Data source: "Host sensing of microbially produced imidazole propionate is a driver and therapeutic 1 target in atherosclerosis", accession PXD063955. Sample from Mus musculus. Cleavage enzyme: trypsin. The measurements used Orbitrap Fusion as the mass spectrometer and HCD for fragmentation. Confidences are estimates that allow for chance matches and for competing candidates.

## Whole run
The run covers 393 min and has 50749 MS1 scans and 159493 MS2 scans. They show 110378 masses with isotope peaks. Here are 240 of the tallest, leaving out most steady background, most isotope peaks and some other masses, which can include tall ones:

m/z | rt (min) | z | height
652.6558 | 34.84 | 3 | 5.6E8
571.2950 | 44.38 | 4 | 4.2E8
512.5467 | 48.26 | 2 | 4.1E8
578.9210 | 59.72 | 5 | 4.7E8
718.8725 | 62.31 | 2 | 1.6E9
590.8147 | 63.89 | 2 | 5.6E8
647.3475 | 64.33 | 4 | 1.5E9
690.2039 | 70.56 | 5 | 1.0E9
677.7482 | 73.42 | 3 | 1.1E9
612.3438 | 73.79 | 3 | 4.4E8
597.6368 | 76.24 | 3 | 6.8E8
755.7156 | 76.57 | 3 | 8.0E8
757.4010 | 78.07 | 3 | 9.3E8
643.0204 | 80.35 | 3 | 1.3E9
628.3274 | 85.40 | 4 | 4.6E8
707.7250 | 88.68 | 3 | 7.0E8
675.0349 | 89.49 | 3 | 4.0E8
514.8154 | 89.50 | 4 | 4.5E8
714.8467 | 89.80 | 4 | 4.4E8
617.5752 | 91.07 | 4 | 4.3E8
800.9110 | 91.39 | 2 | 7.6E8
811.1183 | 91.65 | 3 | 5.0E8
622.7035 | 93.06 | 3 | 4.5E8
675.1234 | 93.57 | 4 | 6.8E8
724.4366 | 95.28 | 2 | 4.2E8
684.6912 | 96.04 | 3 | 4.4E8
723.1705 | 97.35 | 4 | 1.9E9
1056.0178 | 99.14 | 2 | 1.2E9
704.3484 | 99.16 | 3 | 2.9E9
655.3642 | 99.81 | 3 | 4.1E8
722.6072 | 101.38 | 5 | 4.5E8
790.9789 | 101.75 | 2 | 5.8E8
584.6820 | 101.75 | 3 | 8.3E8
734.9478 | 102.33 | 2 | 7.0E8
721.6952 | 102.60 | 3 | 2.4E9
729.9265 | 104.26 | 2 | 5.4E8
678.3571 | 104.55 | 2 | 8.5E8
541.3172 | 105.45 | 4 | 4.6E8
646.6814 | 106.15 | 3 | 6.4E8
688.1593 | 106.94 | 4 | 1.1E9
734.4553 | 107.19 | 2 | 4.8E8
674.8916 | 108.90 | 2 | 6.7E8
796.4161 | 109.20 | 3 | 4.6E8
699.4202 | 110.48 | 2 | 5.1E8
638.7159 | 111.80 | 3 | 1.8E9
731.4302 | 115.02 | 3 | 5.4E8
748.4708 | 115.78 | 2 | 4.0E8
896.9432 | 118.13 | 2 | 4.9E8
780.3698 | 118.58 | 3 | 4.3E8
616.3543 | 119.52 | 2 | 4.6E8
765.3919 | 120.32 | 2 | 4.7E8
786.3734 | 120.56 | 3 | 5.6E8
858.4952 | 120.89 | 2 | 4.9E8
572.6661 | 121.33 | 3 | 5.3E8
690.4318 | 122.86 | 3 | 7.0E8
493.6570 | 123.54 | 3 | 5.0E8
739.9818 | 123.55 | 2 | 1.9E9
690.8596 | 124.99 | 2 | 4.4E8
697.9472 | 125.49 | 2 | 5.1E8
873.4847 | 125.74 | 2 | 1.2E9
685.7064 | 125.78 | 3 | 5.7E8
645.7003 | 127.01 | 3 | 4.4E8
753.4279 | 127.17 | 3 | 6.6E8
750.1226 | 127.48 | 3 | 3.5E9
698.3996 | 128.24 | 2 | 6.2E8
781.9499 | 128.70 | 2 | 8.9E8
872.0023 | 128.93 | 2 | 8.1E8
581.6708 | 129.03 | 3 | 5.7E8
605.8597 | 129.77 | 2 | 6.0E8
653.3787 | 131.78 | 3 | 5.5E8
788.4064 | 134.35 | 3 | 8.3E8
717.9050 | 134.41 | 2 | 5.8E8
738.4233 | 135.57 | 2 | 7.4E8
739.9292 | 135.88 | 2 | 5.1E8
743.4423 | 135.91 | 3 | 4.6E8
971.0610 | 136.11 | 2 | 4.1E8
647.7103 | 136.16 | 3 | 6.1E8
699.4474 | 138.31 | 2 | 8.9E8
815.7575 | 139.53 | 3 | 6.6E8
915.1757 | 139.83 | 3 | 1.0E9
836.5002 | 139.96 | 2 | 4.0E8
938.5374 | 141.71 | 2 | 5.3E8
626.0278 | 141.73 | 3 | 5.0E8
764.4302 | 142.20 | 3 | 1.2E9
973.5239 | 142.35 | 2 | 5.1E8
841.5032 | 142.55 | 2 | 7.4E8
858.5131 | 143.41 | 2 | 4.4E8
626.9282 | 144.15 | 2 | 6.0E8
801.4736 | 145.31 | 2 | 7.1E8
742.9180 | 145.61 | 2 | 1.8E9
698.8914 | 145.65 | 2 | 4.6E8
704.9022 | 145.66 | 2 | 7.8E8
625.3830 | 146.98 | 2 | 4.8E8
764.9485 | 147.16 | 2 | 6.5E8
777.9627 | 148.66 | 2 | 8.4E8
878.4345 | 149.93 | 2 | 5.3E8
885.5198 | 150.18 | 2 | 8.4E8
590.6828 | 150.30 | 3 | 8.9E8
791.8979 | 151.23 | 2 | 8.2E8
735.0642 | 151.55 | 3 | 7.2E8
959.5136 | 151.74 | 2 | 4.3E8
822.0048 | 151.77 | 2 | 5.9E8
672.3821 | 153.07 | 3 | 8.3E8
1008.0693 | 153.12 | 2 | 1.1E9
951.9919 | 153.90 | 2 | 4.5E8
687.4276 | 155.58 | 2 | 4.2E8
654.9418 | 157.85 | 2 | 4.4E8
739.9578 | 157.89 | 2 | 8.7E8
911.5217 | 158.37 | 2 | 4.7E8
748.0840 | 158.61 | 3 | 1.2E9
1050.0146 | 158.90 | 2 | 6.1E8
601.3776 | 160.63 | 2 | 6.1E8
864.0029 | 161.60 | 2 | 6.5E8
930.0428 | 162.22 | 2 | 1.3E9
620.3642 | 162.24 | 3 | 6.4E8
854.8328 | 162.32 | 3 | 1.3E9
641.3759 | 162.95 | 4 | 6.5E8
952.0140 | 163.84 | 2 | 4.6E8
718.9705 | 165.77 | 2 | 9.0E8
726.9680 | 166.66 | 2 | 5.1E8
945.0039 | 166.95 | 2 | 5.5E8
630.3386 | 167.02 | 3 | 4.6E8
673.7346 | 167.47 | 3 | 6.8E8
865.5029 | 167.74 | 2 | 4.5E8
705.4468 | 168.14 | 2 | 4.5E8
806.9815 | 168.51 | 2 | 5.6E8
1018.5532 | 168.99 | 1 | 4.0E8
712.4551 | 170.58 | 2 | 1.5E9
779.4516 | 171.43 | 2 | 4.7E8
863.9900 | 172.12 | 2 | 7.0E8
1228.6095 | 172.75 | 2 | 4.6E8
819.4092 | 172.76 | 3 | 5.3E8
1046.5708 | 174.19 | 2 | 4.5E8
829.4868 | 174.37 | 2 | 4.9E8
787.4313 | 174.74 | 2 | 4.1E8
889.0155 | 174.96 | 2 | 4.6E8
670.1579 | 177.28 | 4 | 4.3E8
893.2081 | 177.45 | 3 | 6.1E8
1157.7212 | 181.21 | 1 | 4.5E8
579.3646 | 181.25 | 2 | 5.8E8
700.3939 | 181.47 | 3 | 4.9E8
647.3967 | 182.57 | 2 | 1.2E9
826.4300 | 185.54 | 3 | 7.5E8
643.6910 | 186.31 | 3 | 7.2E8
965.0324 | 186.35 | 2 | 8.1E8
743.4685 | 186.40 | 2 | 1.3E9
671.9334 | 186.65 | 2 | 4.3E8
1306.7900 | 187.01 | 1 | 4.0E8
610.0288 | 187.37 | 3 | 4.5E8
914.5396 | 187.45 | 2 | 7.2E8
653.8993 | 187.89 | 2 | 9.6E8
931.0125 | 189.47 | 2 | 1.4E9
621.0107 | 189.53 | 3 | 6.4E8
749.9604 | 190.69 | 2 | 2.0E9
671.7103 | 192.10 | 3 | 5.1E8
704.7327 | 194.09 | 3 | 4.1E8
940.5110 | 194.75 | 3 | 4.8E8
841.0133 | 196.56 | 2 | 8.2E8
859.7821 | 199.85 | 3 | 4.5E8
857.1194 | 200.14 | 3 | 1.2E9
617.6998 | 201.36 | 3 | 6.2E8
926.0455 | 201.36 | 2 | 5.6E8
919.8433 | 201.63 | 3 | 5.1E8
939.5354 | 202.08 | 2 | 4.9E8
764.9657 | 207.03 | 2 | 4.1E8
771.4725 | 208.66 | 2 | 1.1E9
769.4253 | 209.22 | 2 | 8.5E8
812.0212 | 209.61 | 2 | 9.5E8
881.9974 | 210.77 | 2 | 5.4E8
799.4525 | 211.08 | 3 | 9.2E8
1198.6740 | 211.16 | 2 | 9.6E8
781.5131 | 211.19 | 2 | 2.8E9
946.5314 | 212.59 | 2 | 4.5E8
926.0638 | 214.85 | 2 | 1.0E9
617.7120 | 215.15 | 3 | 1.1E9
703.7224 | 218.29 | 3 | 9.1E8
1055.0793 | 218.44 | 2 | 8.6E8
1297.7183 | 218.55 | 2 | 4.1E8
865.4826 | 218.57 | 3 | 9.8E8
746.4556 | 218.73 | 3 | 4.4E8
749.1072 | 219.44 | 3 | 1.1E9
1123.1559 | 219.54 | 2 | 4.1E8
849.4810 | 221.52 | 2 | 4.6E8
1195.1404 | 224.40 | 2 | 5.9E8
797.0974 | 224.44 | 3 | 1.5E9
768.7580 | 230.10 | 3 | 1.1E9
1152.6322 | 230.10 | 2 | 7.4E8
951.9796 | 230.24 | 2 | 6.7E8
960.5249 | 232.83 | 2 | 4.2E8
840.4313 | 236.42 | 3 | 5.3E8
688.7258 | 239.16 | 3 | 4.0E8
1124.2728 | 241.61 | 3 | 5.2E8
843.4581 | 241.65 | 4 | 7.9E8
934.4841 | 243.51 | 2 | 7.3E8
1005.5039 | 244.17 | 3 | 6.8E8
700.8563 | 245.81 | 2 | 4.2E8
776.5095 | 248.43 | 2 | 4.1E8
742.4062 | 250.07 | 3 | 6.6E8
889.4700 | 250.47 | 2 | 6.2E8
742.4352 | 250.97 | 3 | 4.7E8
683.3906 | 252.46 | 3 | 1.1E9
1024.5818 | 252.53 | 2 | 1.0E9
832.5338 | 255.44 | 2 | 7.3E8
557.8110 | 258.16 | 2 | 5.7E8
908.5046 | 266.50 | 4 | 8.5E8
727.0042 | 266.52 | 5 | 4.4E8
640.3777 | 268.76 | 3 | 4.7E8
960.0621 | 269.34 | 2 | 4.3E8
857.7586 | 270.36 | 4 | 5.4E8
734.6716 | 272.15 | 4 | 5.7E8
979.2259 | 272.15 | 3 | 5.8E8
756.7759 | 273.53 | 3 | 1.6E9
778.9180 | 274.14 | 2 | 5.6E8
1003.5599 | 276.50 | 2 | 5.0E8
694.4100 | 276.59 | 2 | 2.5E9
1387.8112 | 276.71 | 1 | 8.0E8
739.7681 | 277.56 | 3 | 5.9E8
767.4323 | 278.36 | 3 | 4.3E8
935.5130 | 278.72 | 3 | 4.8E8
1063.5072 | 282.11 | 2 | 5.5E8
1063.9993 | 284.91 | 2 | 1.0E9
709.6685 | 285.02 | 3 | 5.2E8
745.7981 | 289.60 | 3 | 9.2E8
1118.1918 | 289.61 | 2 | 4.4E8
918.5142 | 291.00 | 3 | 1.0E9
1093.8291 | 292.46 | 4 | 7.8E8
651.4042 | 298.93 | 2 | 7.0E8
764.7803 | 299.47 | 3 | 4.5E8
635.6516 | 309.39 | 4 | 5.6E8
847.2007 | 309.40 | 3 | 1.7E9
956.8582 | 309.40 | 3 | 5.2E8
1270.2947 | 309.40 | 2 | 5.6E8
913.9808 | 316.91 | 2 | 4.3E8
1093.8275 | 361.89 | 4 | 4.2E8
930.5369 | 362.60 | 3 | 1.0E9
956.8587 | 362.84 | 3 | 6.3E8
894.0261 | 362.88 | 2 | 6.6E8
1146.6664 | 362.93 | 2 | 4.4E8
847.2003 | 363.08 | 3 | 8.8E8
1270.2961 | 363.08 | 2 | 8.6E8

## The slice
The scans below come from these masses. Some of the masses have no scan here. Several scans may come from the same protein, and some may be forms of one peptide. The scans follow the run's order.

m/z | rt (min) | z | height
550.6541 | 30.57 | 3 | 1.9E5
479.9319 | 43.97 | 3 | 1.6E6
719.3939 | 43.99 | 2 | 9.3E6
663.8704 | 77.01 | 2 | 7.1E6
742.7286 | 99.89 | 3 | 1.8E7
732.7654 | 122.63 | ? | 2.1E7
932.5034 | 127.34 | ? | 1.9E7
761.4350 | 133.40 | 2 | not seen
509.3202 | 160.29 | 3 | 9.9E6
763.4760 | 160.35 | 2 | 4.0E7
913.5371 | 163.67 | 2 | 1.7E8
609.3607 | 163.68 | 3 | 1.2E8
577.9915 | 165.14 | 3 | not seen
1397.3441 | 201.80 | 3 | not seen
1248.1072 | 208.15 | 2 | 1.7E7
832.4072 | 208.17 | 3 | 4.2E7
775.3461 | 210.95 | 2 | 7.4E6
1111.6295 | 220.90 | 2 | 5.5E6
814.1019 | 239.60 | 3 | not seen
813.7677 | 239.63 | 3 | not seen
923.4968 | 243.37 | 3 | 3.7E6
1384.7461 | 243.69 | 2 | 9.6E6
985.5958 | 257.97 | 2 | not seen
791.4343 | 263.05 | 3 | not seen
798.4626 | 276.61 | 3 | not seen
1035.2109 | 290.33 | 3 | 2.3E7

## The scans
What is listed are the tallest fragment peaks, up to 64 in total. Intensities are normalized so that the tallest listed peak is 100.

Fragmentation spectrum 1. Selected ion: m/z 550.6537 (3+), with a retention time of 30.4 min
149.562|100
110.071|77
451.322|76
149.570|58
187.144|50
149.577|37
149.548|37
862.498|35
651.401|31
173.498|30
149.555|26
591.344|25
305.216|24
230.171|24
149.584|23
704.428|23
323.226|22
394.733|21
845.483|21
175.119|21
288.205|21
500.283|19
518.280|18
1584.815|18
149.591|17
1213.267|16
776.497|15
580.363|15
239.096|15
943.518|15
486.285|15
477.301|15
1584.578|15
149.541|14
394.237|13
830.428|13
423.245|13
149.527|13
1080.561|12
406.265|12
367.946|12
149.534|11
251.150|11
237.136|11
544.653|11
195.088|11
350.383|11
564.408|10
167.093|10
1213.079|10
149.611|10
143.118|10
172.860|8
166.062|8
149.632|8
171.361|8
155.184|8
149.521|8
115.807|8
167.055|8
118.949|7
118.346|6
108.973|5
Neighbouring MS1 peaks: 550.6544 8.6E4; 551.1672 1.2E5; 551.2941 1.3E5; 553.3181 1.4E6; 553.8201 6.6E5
Peak labels:
m/z 110.071: immonium H
m/z 451.322: y1
m/z 862.498: b6
m/z 651.401: y3
m/z 591.344: b3
m/z 305.216: cleaved tag
m/z 704.428: b4
m/z 394.733: y4 2+
m/z 845.483: y5
m/z 500.283: b7 2+
m/z 580.363: y2
m/z 477.301: b2
m/z 423.245: y5 2+
m/z 406.265: b1
m/z 544.653: parent-H2O 3+
Hits:
- (tmtpro)-TANLTGHAEK(tmtpro) (secure, 99%)
Protein: Ribosomal protein S6 kinase alpha-5 (Rps6ka5, Q8C050)

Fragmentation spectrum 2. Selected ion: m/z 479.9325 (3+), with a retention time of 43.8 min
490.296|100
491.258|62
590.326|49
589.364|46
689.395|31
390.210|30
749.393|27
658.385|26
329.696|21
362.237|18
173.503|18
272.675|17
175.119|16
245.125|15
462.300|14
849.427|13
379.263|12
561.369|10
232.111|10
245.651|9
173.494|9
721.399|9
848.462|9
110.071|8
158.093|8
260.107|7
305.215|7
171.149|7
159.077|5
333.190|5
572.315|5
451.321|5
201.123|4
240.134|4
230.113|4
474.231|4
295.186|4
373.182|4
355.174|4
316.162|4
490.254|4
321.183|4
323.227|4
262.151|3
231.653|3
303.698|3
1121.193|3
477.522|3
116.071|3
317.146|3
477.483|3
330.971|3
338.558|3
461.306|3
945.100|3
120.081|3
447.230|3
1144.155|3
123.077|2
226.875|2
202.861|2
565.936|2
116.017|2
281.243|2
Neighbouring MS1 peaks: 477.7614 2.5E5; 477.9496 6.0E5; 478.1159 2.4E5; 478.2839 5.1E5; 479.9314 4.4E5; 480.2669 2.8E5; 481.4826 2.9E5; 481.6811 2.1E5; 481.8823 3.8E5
Peak labels:
m/z 490.296: b2
m/z 491.258: y5
m/z 590.326: y6
m/z 589.364: b3
m/z 689.395: y7
m/z 390.210: y4
m/z 749.393: b4
m/z 362.237: b1
m/z 175.119: y1
m/z 245.125: y2-NH3
m/z 462.300: a2
m/z 849.427: y8
m/z 561.369: a3
m/z 232.111: VC(cam)-CO internal
m/z 721.399: a4
m/z 848.462: b5
m/z 158.093: y1-NH3
m/z 260.107: VC(cam) internal
m/z 305.215: cleaved tag
m/z 159.077: TG internal
m/z 333.190: y3
m/z 572.315: y6-H2O
m/z 201.123: VT internal
m/z 230.113: TGA internal
m/z 474.231: y5-NH3
m/z 373.182: y4-NH3
m/z 316.162: y3-NH3
m/z 262.151: y2
m/z 317.146: TGAS internal
Hits:
- (tmtpro)-GQVC(cam)VVTGASR (secure, 99%)
Protein: Dehydrogenase/reductase SDR family member 1 (Dhrs1, Q99L04)

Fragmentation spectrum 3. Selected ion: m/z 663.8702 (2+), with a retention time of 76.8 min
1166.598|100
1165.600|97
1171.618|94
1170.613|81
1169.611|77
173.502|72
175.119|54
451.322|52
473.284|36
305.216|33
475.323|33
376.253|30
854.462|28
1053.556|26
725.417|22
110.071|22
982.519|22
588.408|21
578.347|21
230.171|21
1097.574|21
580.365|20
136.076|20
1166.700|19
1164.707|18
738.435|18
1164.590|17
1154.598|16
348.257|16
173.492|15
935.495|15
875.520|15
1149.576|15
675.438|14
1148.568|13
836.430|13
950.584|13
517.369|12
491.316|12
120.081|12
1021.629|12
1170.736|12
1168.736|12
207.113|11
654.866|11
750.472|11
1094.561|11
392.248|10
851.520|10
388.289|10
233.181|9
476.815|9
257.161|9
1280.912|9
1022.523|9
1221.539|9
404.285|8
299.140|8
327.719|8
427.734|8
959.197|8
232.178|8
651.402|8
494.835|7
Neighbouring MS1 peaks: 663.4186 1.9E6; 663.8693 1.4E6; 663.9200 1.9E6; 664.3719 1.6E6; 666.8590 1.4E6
Peak labels:
m/z 175.119: y1
m/z 473.284: y4
m/z 305.216: cleaved tag
m/z 854.462: b5
m/z 1053.556: b7
m/z 725.417: b4
m/z 982.519: b6
m/z 578.347: b3
m/z 935.495: y8
m/z 836.430: y7
m/z 491.316: b2
m/z 120.081: immonium F
m/z 654.866: parent-H2O 2+
m/z 392.248: b1
m/z 257.161: y2-NH3
Hits:
- (tmtpro)-SVSFEQAVR (secure, 99%)
Protein: KRR1 small subunit processome component homolog (Krr1, Q8BGA5)
Probable second peptide in the scan: (tmtpro)-AVLSAEK(tmtpro) (2+, m/z 663.42): y1 451.322, b2 475.323, y2 580.365, b3 588.408, y3 651.402, b4 675.438, y4 738.435, y5 851.520, b6 875.520, y6 950.584

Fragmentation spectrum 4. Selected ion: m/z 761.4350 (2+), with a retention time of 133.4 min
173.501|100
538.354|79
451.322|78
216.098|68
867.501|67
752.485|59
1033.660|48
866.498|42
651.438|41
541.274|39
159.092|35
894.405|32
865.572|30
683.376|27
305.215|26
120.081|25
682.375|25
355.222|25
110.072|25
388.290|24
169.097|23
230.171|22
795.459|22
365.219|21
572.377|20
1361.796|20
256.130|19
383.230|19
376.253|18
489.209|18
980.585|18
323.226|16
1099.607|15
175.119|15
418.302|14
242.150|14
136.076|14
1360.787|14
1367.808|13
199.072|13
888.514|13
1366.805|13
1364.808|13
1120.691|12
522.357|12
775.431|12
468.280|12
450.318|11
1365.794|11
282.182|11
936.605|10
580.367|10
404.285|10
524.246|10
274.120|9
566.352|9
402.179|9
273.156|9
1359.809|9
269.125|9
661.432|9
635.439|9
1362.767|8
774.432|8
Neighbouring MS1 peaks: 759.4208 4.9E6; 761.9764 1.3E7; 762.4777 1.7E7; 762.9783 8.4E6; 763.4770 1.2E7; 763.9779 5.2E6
Peak labels:
m/z 538.354: y2
m/z 451.322: y1
m/z 216.098: b2
m/z 752.485: y4
m/z 1033.660: y7
m/z 651.438: y3
m/z 159.092: immonium W
m/z 865.572: y5
m/z 305.215: cleaved tag
m/z 256.130: SPA internal
m/z 383.230: PALT internal
m/z 489.209: b4
m/z 199.072: b2-NH3
m/z 1120.691: y8
m/z 282.182: PAL internal
m/z 936.605: y6
m/z 402.179: b3
Hits:
- SQWSPALTISK(tmtpro) (secure, 99%)
Protein: Ubiquitin-conjugating enzyme E2 D2 (Ube2d2, P62838) (or a close relative)

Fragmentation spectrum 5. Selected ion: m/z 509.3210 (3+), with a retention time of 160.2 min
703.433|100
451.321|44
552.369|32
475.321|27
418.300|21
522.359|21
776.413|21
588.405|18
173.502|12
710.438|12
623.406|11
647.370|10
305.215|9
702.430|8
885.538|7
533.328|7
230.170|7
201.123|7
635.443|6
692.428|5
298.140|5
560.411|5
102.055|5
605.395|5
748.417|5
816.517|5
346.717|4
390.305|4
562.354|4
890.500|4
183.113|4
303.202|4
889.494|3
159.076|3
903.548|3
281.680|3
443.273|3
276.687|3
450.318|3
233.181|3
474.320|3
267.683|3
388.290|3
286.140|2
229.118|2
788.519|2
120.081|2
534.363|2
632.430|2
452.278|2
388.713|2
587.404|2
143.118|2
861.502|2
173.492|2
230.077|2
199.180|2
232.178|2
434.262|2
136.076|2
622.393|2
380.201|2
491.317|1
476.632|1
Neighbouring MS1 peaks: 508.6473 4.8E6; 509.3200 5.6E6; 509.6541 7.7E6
Peak labels:
m/z 703.433: b4
m/z 451.321: y1
m/z 552.369: y2
m/z 475.321: b2
m/z 418.300: b1
m/z 588.405: b3
m/z 710.438: y4
m/z 623.406: y3
m/z 305.215: cleaved tag
m/z 885.538: b6-H2O
m/z 201.123: IS internal
m/z 692.428: y4-H2O
m/z 560.411: a3
m/z 605.395: y3-H2O
m/z 816.517: b5
m/z 346.717: y4-H2O 2+
m/z 390.305: a1
m/z 183.113: IS-H2O internal
m/z 303.202: y3-H2O 2+
m/z 159.076: SA internal
m/z 903.548: b6
m/z 276.687: y2 2+
m/z 267.683: y2-H2O 2+
m/z 286.140: GLD internal
m/z 229.118: LD internal
m/z 788.519: a5
m/z 534.363: y2-H2O
Hits:
- (tmtpro)-LGLDISATK(tmtpro) (secure, 99%)
Protein: Phenylalanine--tRNA ligase beta subunit (Farsb, Q9WUA2)

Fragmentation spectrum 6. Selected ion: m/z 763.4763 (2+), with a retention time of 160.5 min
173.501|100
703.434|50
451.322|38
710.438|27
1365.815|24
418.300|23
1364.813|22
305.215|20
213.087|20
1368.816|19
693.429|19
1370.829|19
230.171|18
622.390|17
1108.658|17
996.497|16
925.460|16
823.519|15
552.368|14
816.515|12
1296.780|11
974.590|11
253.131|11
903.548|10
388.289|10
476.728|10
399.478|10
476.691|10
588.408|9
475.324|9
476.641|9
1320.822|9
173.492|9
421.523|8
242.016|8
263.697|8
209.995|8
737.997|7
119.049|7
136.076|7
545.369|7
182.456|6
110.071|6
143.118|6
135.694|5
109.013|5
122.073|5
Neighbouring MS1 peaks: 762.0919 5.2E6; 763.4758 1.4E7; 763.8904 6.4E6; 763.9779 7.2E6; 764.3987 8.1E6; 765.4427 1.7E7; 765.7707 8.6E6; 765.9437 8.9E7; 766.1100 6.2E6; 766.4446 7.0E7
Same neutral mass as scan 5, at another charge and at about the same time. The peaks in common include scan 5's b2, b3, b4, b5, b6, y1, y2 and y4.
Peak labels:
m/z 703.434: b4
m/z 451.322: y1
m/z 710.438: y4
m/z 418.300: b1
m/z 305.215: cleaved tag
m/z 1108.658: y8
m/z 823.519: y5
m/z 552.368: y2
m/z 816.515: b5
m/z 974.590: b7
m/z 903.548: b6
m/z 588.408: b3
m/z 475.324: b2
Hits:
- (tmtpro)-LGLDISATK(tmtpro) (secure, 99%)
Protein: Phenylalanine--tRNA ligase beta subunit (Farsb, Q9WUA2)

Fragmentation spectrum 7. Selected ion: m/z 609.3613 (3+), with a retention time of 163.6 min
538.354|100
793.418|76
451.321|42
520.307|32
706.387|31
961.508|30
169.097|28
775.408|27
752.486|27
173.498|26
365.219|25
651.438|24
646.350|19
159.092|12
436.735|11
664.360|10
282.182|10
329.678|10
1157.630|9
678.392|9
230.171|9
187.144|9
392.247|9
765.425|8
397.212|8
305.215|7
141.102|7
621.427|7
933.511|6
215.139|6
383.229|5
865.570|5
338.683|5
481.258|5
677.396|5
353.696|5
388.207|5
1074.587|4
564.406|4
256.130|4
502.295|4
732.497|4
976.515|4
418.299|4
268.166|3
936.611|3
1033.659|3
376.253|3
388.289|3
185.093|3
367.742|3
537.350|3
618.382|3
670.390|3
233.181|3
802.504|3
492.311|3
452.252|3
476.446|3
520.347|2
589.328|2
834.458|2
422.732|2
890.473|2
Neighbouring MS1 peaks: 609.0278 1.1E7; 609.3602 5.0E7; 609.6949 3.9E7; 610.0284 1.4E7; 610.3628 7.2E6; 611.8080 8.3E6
Compared with scan 4, this peptide measures about 304.21 Da heavier. The peaks in common include that scan's y1, y2, y3, y4, y5, y6 and y7. Shifted by that mass: that scan's b2 to 520.307, b3 to 706.387, b4 to 793.418.
Peak labels:
m/z 538.354: y2
m/z 793.418: b4
m/z 451.321: y1
m/z 520.307: b2
m/z 706.387: b3
m/z 961.508: b6
m/z 169.097: PA internal
m/z 775.408: b4-H2O
m/z 752.486: y4
m/z 651.438: y3
m/z 159.092: immonium W
m/z 282.182: PAL internal
m/z 1157.630: b8-H2O
m/z 678.392: a3
m/z 187.144: LT-CO internal
m/z 392.247: b1
m/z 765.425: a4
m/z 305.215: cleaved tag
m/z 141.102: PA-CO internal
m/z 933.511: a6
m/z 215.139: LT internal
m/z 383.229: PALT internal
m/z 865.570: y5
m/z 1074.587: b7
m/z 256.130: SPA internal
m/z 502.295: b2-H2O
m/z 936.611: y6
m/z 1033.659: y7
m/z 185.093: SP internal
m/z 367.742: y4-H2O 2+
m/z 492.311: a2
m/z 520.347: y2-H2O
m/z 890.473: b5
Hits:
- (tmtpro)-SQWSPALTISK(tmtpro) (secure, 99%)
Protein: Ubiquitin-conjugating enzyme E2 D2 (Ube2d2, P62838) (or a close relative)

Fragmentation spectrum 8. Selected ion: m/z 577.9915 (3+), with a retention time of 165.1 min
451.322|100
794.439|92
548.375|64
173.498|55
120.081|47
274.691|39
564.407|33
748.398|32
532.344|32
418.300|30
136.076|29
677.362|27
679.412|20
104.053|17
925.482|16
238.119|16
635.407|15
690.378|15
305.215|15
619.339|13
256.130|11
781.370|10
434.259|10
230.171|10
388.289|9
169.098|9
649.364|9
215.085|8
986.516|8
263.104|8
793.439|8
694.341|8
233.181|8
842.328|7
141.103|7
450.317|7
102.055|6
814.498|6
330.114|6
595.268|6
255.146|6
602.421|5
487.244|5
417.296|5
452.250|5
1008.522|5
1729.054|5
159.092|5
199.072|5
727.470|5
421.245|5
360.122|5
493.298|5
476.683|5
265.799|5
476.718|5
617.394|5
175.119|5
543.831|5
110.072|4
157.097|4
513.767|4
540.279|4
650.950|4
Peak labels:
m/z 451.322: y1
m/z 794.439: b4
m/z 548.375: y2
m/z 120.081: immonium F
m/z 274.691: y2 2+
m/z 532.344: b2
m/z 418.300: b1
m/z 679.412: b3
m/z 104.053: immonium M
m/z 925.482: b5
m/z 238.119: ASP-H2O internal
m/z 635.407: y3
m/z 305.215: cleaved tag
m/z 256.130: ASP internal
m/z 263.104: FD internal
m/z 1008.522: b6-H2O
m/z 617.394: y3-H2O
Hits:
- (tmtpro)-LNFDMTASPK(tmtpro) (secure, 99%)
Protein: Protein kinase C binding protein 1 (Zmynd8, Q80Y82)

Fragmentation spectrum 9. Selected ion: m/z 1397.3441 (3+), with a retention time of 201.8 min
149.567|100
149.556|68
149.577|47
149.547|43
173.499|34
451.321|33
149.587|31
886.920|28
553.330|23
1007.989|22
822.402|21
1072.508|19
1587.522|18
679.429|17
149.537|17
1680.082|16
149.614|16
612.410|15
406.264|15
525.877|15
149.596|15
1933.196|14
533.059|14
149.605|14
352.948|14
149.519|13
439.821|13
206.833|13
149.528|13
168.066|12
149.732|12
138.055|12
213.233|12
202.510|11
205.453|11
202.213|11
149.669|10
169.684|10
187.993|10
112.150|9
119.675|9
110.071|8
Peak labels:
m/z 451.321: y1
m/z 886.920: b13 2+
m/z 553.330: b2
m/z 1007.989: b15 2+
m/z 822.402: b12 2+
m/z 1072.508: b16 2+
m/z 679.429: y3
m/z 406.264: b1
m/z 110.071: immonium H
Hits:
- (tmtpro)-TFPPEEEAETHAELEEQAPEGADIQNVEDEVK(tmtpro) as its M+1 isotope (favoured, 70%)
- (tmtpro)-TFPPEEEAETHAELEEQAPEGADIQN(deam)VEDEVK(tmtpro) (outside chance, 10%)
Protein: Aspartyl/asparaginyl beta-hydroxylase (Asph, Q8BSY0), if the peptide is right

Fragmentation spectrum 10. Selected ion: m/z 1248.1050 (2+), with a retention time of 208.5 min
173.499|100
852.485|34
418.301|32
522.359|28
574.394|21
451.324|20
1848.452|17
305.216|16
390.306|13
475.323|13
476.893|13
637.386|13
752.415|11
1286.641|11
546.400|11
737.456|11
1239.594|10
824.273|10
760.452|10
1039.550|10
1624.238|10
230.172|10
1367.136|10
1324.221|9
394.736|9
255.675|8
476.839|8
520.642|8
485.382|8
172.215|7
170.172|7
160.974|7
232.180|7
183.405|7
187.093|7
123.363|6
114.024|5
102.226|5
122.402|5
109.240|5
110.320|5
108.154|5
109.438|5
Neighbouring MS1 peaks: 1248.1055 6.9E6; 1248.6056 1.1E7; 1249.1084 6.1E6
Peak labels:
m/z 852.485: b5
m/z 418.301: b1
m/z 522.359: y2
m/z 574.394: b3
m/z 451.324: y1
m/z 305.216: cleaved tag
m/z 390.306: a1
m/z 475.323: b2
m/z 637.386: y3
m/z 752.415: y4
m/z 546.400: a3
m/z 737.456: b4
m/z 1239.594: parent-NH3 2+
Hits:
- (tmtpro)-LGVYDADGDGDFDVDDAK(tmtpro) (secure, 99%)
Protein: Aspartyl/asparaginyl beta-hydroxylase (Asph, Q8BSY0)

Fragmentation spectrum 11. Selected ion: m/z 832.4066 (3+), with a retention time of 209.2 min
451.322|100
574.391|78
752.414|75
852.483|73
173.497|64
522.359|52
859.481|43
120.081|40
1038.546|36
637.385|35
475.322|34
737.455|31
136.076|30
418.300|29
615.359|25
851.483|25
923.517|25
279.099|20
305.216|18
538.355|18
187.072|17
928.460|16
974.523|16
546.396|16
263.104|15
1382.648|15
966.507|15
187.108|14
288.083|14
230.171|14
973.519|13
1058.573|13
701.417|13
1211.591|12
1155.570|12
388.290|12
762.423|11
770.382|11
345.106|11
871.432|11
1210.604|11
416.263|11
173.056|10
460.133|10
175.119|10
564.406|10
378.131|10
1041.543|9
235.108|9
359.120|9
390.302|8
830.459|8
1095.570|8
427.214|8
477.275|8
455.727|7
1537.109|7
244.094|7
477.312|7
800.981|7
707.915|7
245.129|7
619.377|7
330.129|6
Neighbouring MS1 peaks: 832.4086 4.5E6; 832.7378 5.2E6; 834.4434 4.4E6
Same neutral mass as scan 10, in a different charge state. The peaks in common include that scan's b2, b3, b4, b5, y1, y2, y3 and y4.
Peak labels:
m/z 451.322: y1
m/z 574.391: b3
m/z 752.414: y4
m/z 852.483: b5
m/z 522.359: y2
m/z 120.081: immonium F
m/z 1038.546: b7
m/z 637.385: y3
m/z 475.322: b2
m/z 737.455: b4
m/z 136.076: immonium Y
m/z 418.300: b1
m/z 851.483: y5
m/z 923.517: b6
m/z 279.099: YD internal
m/z 305.216: cleaved tag
m/z 187.072: DA internal
m/z 546.396: a3
m/z 263.104: DF internal
m/z 1382.648: b11
m/z 966.507: y6
m/z 288.083: DGD internal
m/z 345.106: DGDG internal
m/z 1210.604: b9
m/z 173.056: DG internal
m/z 378.131: DFD internal
m/z 235.108: DF-CO internal
m/z 359.120: DADG internal
m/z 390.302: a1
m/z 1095.570: b8
m/z 244.094: ADG internal
m/z 619.377: y3-H2O
m/z 330.129: DVD internal
Hits:
- (tmtpro)-LGVYDADGDGDFDVDDAK(tmtpro) (secure, 99%)
Protein: Aspartyl/asparaginyl beta-hydroxylase (Asph, Q8BSY0)

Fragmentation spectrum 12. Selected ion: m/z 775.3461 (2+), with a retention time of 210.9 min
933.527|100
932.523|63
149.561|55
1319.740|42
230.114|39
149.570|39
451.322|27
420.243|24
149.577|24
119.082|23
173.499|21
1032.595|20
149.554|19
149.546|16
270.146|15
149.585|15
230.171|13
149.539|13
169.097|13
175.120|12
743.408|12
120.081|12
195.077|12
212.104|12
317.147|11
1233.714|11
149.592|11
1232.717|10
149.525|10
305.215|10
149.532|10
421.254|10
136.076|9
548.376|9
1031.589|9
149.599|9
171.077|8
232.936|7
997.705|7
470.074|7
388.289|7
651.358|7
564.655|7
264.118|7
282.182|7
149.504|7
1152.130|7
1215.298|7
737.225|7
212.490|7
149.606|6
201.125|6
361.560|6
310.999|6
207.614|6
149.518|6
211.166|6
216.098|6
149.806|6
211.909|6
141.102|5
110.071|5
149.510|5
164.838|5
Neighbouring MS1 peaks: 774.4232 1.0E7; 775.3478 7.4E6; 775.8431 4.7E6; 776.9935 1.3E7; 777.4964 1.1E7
Peak labels: no ion series assigned
Hits: unidentified

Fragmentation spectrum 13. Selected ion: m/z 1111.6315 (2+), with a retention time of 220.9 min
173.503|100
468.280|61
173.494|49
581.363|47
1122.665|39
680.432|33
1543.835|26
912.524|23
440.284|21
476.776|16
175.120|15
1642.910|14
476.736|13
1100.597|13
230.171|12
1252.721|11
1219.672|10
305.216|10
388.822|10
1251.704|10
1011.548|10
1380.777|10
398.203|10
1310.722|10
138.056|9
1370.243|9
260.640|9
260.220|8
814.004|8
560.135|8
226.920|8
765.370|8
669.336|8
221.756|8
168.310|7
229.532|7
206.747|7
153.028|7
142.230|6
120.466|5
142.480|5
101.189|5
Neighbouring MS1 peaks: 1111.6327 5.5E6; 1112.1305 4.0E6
Peak labels: no ion series assigned
Hits: unidentified

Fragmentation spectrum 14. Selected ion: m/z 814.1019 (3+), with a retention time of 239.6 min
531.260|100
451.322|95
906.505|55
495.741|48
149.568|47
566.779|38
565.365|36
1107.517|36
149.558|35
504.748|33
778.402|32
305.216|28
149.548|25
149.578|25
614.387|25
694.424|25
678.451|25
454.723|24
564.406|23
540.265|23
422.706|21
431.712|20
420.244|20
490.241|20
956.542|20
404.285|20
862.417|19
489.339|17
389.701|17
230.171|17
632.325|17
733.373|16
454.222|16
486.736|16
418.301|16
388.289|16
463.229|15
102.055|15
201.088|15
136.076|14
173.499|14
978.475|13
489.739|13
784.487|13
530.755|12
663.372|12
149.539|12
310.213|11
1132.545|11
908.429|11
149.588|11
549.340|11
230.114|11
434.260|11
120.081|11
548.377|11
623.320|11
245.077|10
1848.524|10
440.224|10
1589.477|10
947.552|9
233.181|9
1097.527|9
Peak labels:
m/z 451.322: y1
m/z 906.505: y5
m/z 1107.517: b7
m/z 305.216: cleaved tag
m/z 694.424: y3
m/z 102.055: immonium E
m/z 978.475: b6
m/z 663.372: b3
m/z 434.260: b1
Hits:
- (tmtpro)-ETQDEAELLTVPDGWK(tmtpro) as its M+1 isotope (secure, 99%)
Protein: KRR1 small subunit processome component homolog (Krr1, Q8BGA5)

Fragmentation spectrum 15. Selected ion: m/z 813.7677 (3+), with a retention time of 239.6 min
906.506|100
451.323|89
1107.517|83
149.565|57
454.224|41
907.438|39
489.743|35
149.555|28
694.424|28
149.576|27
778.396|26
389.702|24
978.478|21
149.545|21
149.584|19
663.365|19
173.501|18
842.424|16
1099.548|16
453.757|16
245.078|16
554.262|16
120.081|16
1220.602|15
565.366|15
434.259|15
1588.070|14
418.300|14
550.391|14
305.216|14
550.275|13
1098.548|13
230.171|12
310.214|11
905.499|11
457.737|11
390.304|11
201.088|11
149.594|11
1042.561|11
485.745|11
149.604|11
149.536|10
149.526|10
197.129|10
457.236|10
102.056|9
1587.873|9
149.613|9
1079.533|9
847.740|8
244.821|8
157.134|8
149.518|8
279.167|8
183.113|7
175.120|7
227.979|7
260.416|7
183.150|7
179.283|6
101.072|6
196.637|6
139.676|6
Peak labels:
m/z 906.506: y5
m/z 451.323: y1
m/z 1107.517: b7
m/z 907.438: b5
m/z 694.424: y3
m/z 778.396: b4
m/z 978.478: b6
m/z 663.365: b3
m/z 453.757: y5 2+
m/z 1220.602: b8
m/z 434.259: b1
m/z 305.216: cleaved tag
m/z 102.056: immonium E
m/z 101.072: immonium Q
Hits:
- (tmtpro)-ETQDEAELLTVPDGWK(tmtpro) (secure, 99%)
Protein: KRR1 small subunit processome component homolog (Krr1, Q8BGA5)

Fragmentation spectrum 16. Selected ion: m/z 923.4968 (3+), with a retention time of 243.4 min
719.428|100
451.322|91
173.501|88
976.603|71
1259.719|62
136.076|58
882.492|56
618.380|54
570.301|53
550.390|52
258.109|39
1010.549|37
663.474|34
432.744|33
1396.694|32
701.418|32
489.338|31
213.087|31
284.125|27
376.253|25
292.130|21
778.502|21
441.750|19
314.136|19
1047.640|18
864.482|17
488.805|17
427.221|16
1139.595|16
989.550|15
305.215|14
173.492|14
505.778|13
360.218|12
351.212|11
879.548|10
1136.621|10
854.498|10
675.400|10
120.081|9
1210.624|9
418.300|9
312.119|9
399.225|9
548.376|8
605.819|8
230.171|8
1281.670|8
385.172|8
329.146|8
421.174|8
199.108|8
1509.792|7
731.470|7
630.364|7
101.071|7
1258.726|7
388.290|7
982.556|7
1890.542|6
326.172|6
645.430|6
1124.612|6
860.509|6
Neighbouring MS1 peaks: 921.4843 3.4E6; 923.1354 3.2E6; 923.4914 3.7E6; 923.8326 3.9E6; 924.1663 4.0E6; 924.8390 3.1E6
Peak labels:
m/z 719.428: b4
m/z 451.322: y1
m/z 976.603: y6
m/z 1259.719: y9
m/z 136.076: immonium Y
m/z 882.492: b5
m/z 618.380: b3
m/z 550.390: y2
m/z 258.109: QE internal
m/z 1010.549: b6
m/z 663.474: y3
m/z 1396.694: b10
m/z 701.418: b4-H2O
m/z 489.338: b2
m/z 213.087: PD internal
m/z 284.125: PDA internal
m/z 376.253: b1
m/z 292.130: YQ internal
m/z 778.502: y4
m/z 314.136: PTD internal
m/z 1047.640: y7
m/z 864.482: b5-H2O
m/z 488.805: y6 2+
m/z 427.221: PTDL internal
m/z 1139.595: b7
m/z 305.215: cleaved tag
m/z 879.548: y5
m/z 854.498: a5
m/z 1210.624: b8
m/z 1281.670: b9
m/z 385.172: DAPT internal
m/z 329.146: QEA internal
m/z 421.174: YQE internal
m/z 199.108: PT internal
m/z 1509.792: b11
m/z 630.364: y9 2+
m/z 101.071: immonium Q
m/z 982.556: a6
m/z 326.172: DLP internal
Hits:
- (tmtpro)-AIETYQEAADLPDAPTDLVK(tmtpro) (secure, 99%)
Protein: Aspartyl/asparaginyl beta-hydroxylase (Asph, Q8BSY0)

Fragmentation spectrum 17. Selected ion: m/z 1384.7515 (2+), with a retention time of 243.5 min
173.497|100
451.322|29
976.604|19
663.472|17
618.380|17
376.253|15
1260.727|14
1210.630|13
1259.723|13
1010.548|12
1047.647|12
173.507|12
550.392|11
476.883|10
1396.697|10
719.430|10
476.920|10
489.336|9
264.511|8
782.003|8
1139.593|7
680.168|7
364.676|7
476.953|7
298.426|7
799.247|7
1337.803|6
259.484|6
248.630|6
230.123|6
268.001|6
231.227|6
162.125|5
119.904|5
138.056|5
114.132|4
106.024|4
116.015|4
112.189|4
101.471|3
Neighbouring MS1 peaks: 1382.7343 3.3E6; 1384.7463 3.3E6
The same neutral mass as scan 16, in a different charge state and at about the same time. Shared peaks include scan 16's b8, b10, y1, y2, y3, y6, y7 and y9.
Peak labels:
m/z 451.322: y1
m/z 976.604: y6
m/z 663.472: y3
m/z 618.380: b3
m/z 376.253: b1
m/z 1260.727: y9 isotope
m/z 1210.630: b8
m/z 1259.723: y9
m/z 1010.548: b6
m/z 1047.647: y7
m/z 550.392: y2
m/z 1396.697: b10
m/z 719.430: b4
m/z 489.336: b2
m/z 1139.593: b7
Hits:
- (tmtpro)-AIETYQEAADLPDAPTDLVK(tmtpro) (secure, 99%)
Protein: Aspartyl/asparaginyl beta-hydroxylase (Asph, Q8BSY0)

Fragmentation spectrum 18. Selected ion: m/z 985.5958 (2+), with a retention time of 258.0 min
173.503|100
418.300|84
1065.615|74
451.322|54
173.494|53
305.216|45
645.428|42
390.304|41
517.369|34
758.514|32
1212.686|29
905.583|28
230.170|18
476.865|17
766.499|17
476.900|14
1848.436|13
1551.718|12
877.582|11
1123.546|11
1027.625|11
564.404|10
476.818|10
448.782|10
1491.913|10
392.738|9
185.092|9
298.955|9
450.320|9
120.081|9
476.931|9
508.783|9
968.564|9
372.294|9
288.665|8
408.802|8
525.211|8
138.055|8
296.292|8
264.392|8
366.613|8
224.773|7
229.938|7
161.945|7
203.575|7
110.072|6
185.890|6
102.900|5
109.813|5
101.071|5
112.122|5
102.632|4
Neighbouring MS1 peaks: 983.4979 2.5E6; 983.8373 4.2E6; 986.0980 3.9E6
Peak labels:
m/z 418.300: b1
m/z 1065.615: y7
m/z 451.322: y1
m/z 305.216: cleaved tag
m/z 645.428: b3
m/z 390.304: a1
m/z 517.369: b2
m/z 758.514: b4
m/z 1212.686: y8
m/z 905.583: b5
m/z 766.499: y4
m/z 877.582: a5
m/z 564.404: y2
m/z 185.092: PS internal
m/z 120.081: immonium F
m/z 968.564: y6
m/z 101.071: immonium Q
Hits:
- (tmtpro)-LVQLFPSDTTLK(tmtpro) (secure, 99%)
Protein: Aspartyl/asparaginyl beta-hydroxylase (Asph, Q8BSY0)

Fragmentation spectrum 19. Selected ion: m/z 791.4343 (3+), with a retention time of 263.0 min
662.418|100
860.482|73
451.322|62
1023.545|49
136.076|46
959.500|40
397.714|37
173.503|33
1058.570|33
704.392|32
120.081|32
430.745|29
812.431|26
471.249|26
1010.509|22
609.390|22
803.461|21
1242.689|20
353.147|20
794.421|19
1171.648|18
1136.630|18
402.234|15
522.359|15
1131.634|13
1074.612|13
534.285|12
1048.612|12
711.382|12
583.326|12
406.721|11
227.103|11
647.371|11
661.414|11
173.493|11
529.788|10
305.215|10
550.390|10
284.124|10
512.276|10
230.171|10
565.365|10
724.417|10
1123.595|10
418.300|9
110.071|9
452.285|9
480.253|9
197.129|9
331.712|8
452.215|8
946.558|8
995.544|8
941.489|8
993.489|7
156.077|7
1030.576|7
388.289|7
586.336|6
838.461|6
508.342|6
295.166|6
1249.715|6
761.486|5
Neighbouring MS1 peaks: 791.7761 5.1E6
Peak labels:
m/z 860.482: b6
m/z 451.322: y1
m/z 1023.545: b7
m/z 136.076: immonium Y
m/z 704.392: b4
m/z 1010.509: y7
m/z 609.390: y3
m/z 803.461: b5
m/z 1136.630: b8
m/z 522.359: y2
m/z 534.285: b2
m/z 647.371: b3
m/z 305.215: cleaved tag
m/z 724.417: y4
m/z 1123.595: y8
m/z 995.544: a7
m/z 993.489: y7-NH3
m/z 838.461: y5
m/z 1249.715: b9
Hits:
- (tmtpro)-NDLGVGYLLLGDNDSAK(tmtpro) (secure, 99%)
Protein: Aspartyl/asparaginyl beta-hydroxylase (Asph, Q8BSY0)
Probable second peptide in the scan: (tmtpro)-FMQTFVLAPEGSVPNK(tmtpro) (3+, m/z 791.78): y2 565.365, b2 583.326, y3 662.418, b3 711.382, y4 761.486, b4 812.431, b5 959.500, b6 1058.570, y8 1131.634, b7 1171.648, b8 1242.689

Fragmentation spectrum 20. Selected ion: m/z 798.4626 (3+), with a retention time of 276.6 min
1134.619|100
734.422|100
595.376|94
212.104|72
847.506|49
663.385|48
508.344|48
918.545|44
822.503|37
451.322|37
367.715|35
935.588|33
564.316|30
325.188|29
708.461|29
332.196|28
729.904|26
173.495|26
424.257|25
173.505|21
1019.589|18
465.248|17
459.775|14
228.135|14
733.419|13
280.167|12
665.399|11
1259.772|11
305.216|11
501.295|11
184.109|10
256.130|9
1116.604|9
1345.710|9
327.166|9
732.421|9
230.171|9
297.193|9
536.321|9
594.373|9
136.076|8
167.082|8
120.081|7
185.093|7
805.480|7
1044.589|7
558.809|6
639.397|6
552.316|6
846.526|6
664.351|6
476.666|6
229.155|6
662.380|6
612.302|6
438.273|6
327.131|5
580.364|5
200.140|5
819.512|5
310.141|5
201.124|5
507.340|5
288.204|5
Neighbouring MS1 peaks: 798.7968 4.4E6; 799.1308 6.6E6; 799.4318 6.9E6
Peak labels:
m/z 1134.619: b8
m/z 734.422: b4
m/z 595.376: y3
m/z 212.104: PN internal
m/z 847.506: b5
m/z 663.385: b3
m/z 508.344: y2
m/z 918.545: b6
m/z 822.503: y5
m/z 451.322: y1
m/z 935.588: y6
m/z 564.316: b2
m/z 325.188: PNI internal
m/z 708.461: y4
m/z 1019.589: b7
m/z 465.248: b1
m/z 228.135: NI internal
m/z 665.399: PNILNL internal
m/z 1259.772: y9
m/z 305.216: cleaved tag
m/z 184.109: PN-CO internal
m/z 1116.604: b8-H2O
m/z 1345.710: b10
m/z 536.321: a2
m/z 805.480: y5-NH3
m/z 552.316: PNILN internal
m/z 438.273: PNIL internal
m/z 327.131: DPN internal
m/z 200.140: NI-CO internal
m/z 819.512: a5
m/z 201.124: LS internal
Hits:
- (tmtpro)-C(cam)VVALATDPNILNLSGK(tmtpro) (secure, 99%)
Protein: Dehydrogenase/reductase SDR family member 1 (Dhrs1, Q99L04)

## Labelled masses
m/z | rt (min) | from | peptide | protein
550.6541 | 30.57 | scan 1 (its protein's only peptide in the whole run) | (tmtpro)-TANLTGHAEK(tmtpro) | Rps6ka5 (rests on one peptide)
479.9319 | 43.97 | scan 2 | (tmtpro)-GQVC(cam)VVTGASR | Dhrs1
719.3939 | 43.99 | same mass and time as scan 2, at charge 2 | (tmtpro)-GQVC(cam)VVTGASR | Dhrs1
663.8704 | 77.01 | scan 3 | (tmtpro)-SVSFEQAVR | Krr1
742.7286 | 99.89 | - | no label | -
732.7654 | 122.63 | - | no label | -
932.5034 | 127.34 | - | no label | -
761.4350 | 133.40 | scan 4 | SQWSPALTISK(tmtpro) | Ube2d2 (or a close relative)
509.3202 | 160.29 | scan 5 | (tmtpro)-LGLDISATK(tmtpro) | Farsb
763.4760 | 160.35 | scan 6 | (tmtpro)-LGLDISATK(tmtpro) | Farsb
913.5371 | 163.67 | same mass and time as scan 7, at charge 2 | (tmtpro)-SQWSPALTISK(tmtpro) | Ube2d2 (or a close relative)
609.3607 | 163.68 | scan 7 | (tmtpro)-SQWSPALTISK(tmtpro) | Ube2d2 (or a close relative)
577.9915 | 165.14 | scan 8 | (tmtpro)-LNFDMTASPK(tmtpro) | Zmynd8
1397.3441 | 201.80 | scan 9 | (tmtpro)-TFPPEEEAETHAELEEQAPEGADIQNVEDEVK(tmtpro) as its M+1 isotope (uncertain) | Asph, if the peptide is right
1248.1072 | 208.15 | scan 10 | (tmtpro)-LGVYDADGDGDFDVDDAK(tmtpro) | Asph
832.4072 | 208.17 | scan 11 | (tmtpro)-LGVYDADGDGDFDVDDAK(tmtpro) | Asph
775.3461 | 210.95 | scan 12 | no label | -
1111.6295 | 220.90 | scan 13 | no label | -
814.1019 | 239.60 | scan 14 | (tmtpro)-ETQDEAELLTVPDGWK(tmtpro) as its M+1 isotope | Krr1
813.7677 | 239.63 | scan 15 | (tmtpro)-ETQDEAELLTVPDGWK(tmtpro) | Krr1
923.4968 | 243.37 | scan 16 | (tmtpro)-AIETYQEAADLPDAPTDLVK(tmtpro) | Asph
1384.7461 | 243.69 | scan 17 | (tmtpro)-AIETYQEAADLPDAPTDLVK(tmtpro) | Asph
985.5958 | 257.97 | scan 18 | (tmtpro)-LVQLFPSDTTLK(tmtpro) | Asph
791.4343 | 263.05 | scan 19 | (tmtpro)-NDLGVGYLLLGDNDSAK(tmtpro) | Asph
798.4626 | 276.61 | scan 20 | (tmtpro)-C(cam)VVALATDPNILNLSGK(tmtpro) | Dhrs1
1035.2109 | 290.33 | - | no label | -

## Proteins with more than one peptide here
- Scans 2 and 20: 2 peptides of Dehydrogenase/reductase SDR family member 1 (Dhrs1, Q99L04). These scans cover residues 7-17 and 235-251 of its 313 residues.
- Scans 3, 14 and 15: 2 peptides of KRR1 small subunit processome component homolog (Krr1, Q8BGA5). These scans cover residues 25-40 and 125-133 of its 380 residues.
- Scans 10, 11, 16, 17, 18 and 19: 4 peptides of Aspartyl/asparaginyl beta-hydroxylase (Asph, Q8BSY0). These scans cover residues 96-113, 384-403 and 429-457 of its 741 residues. Scan 9 may belong here too.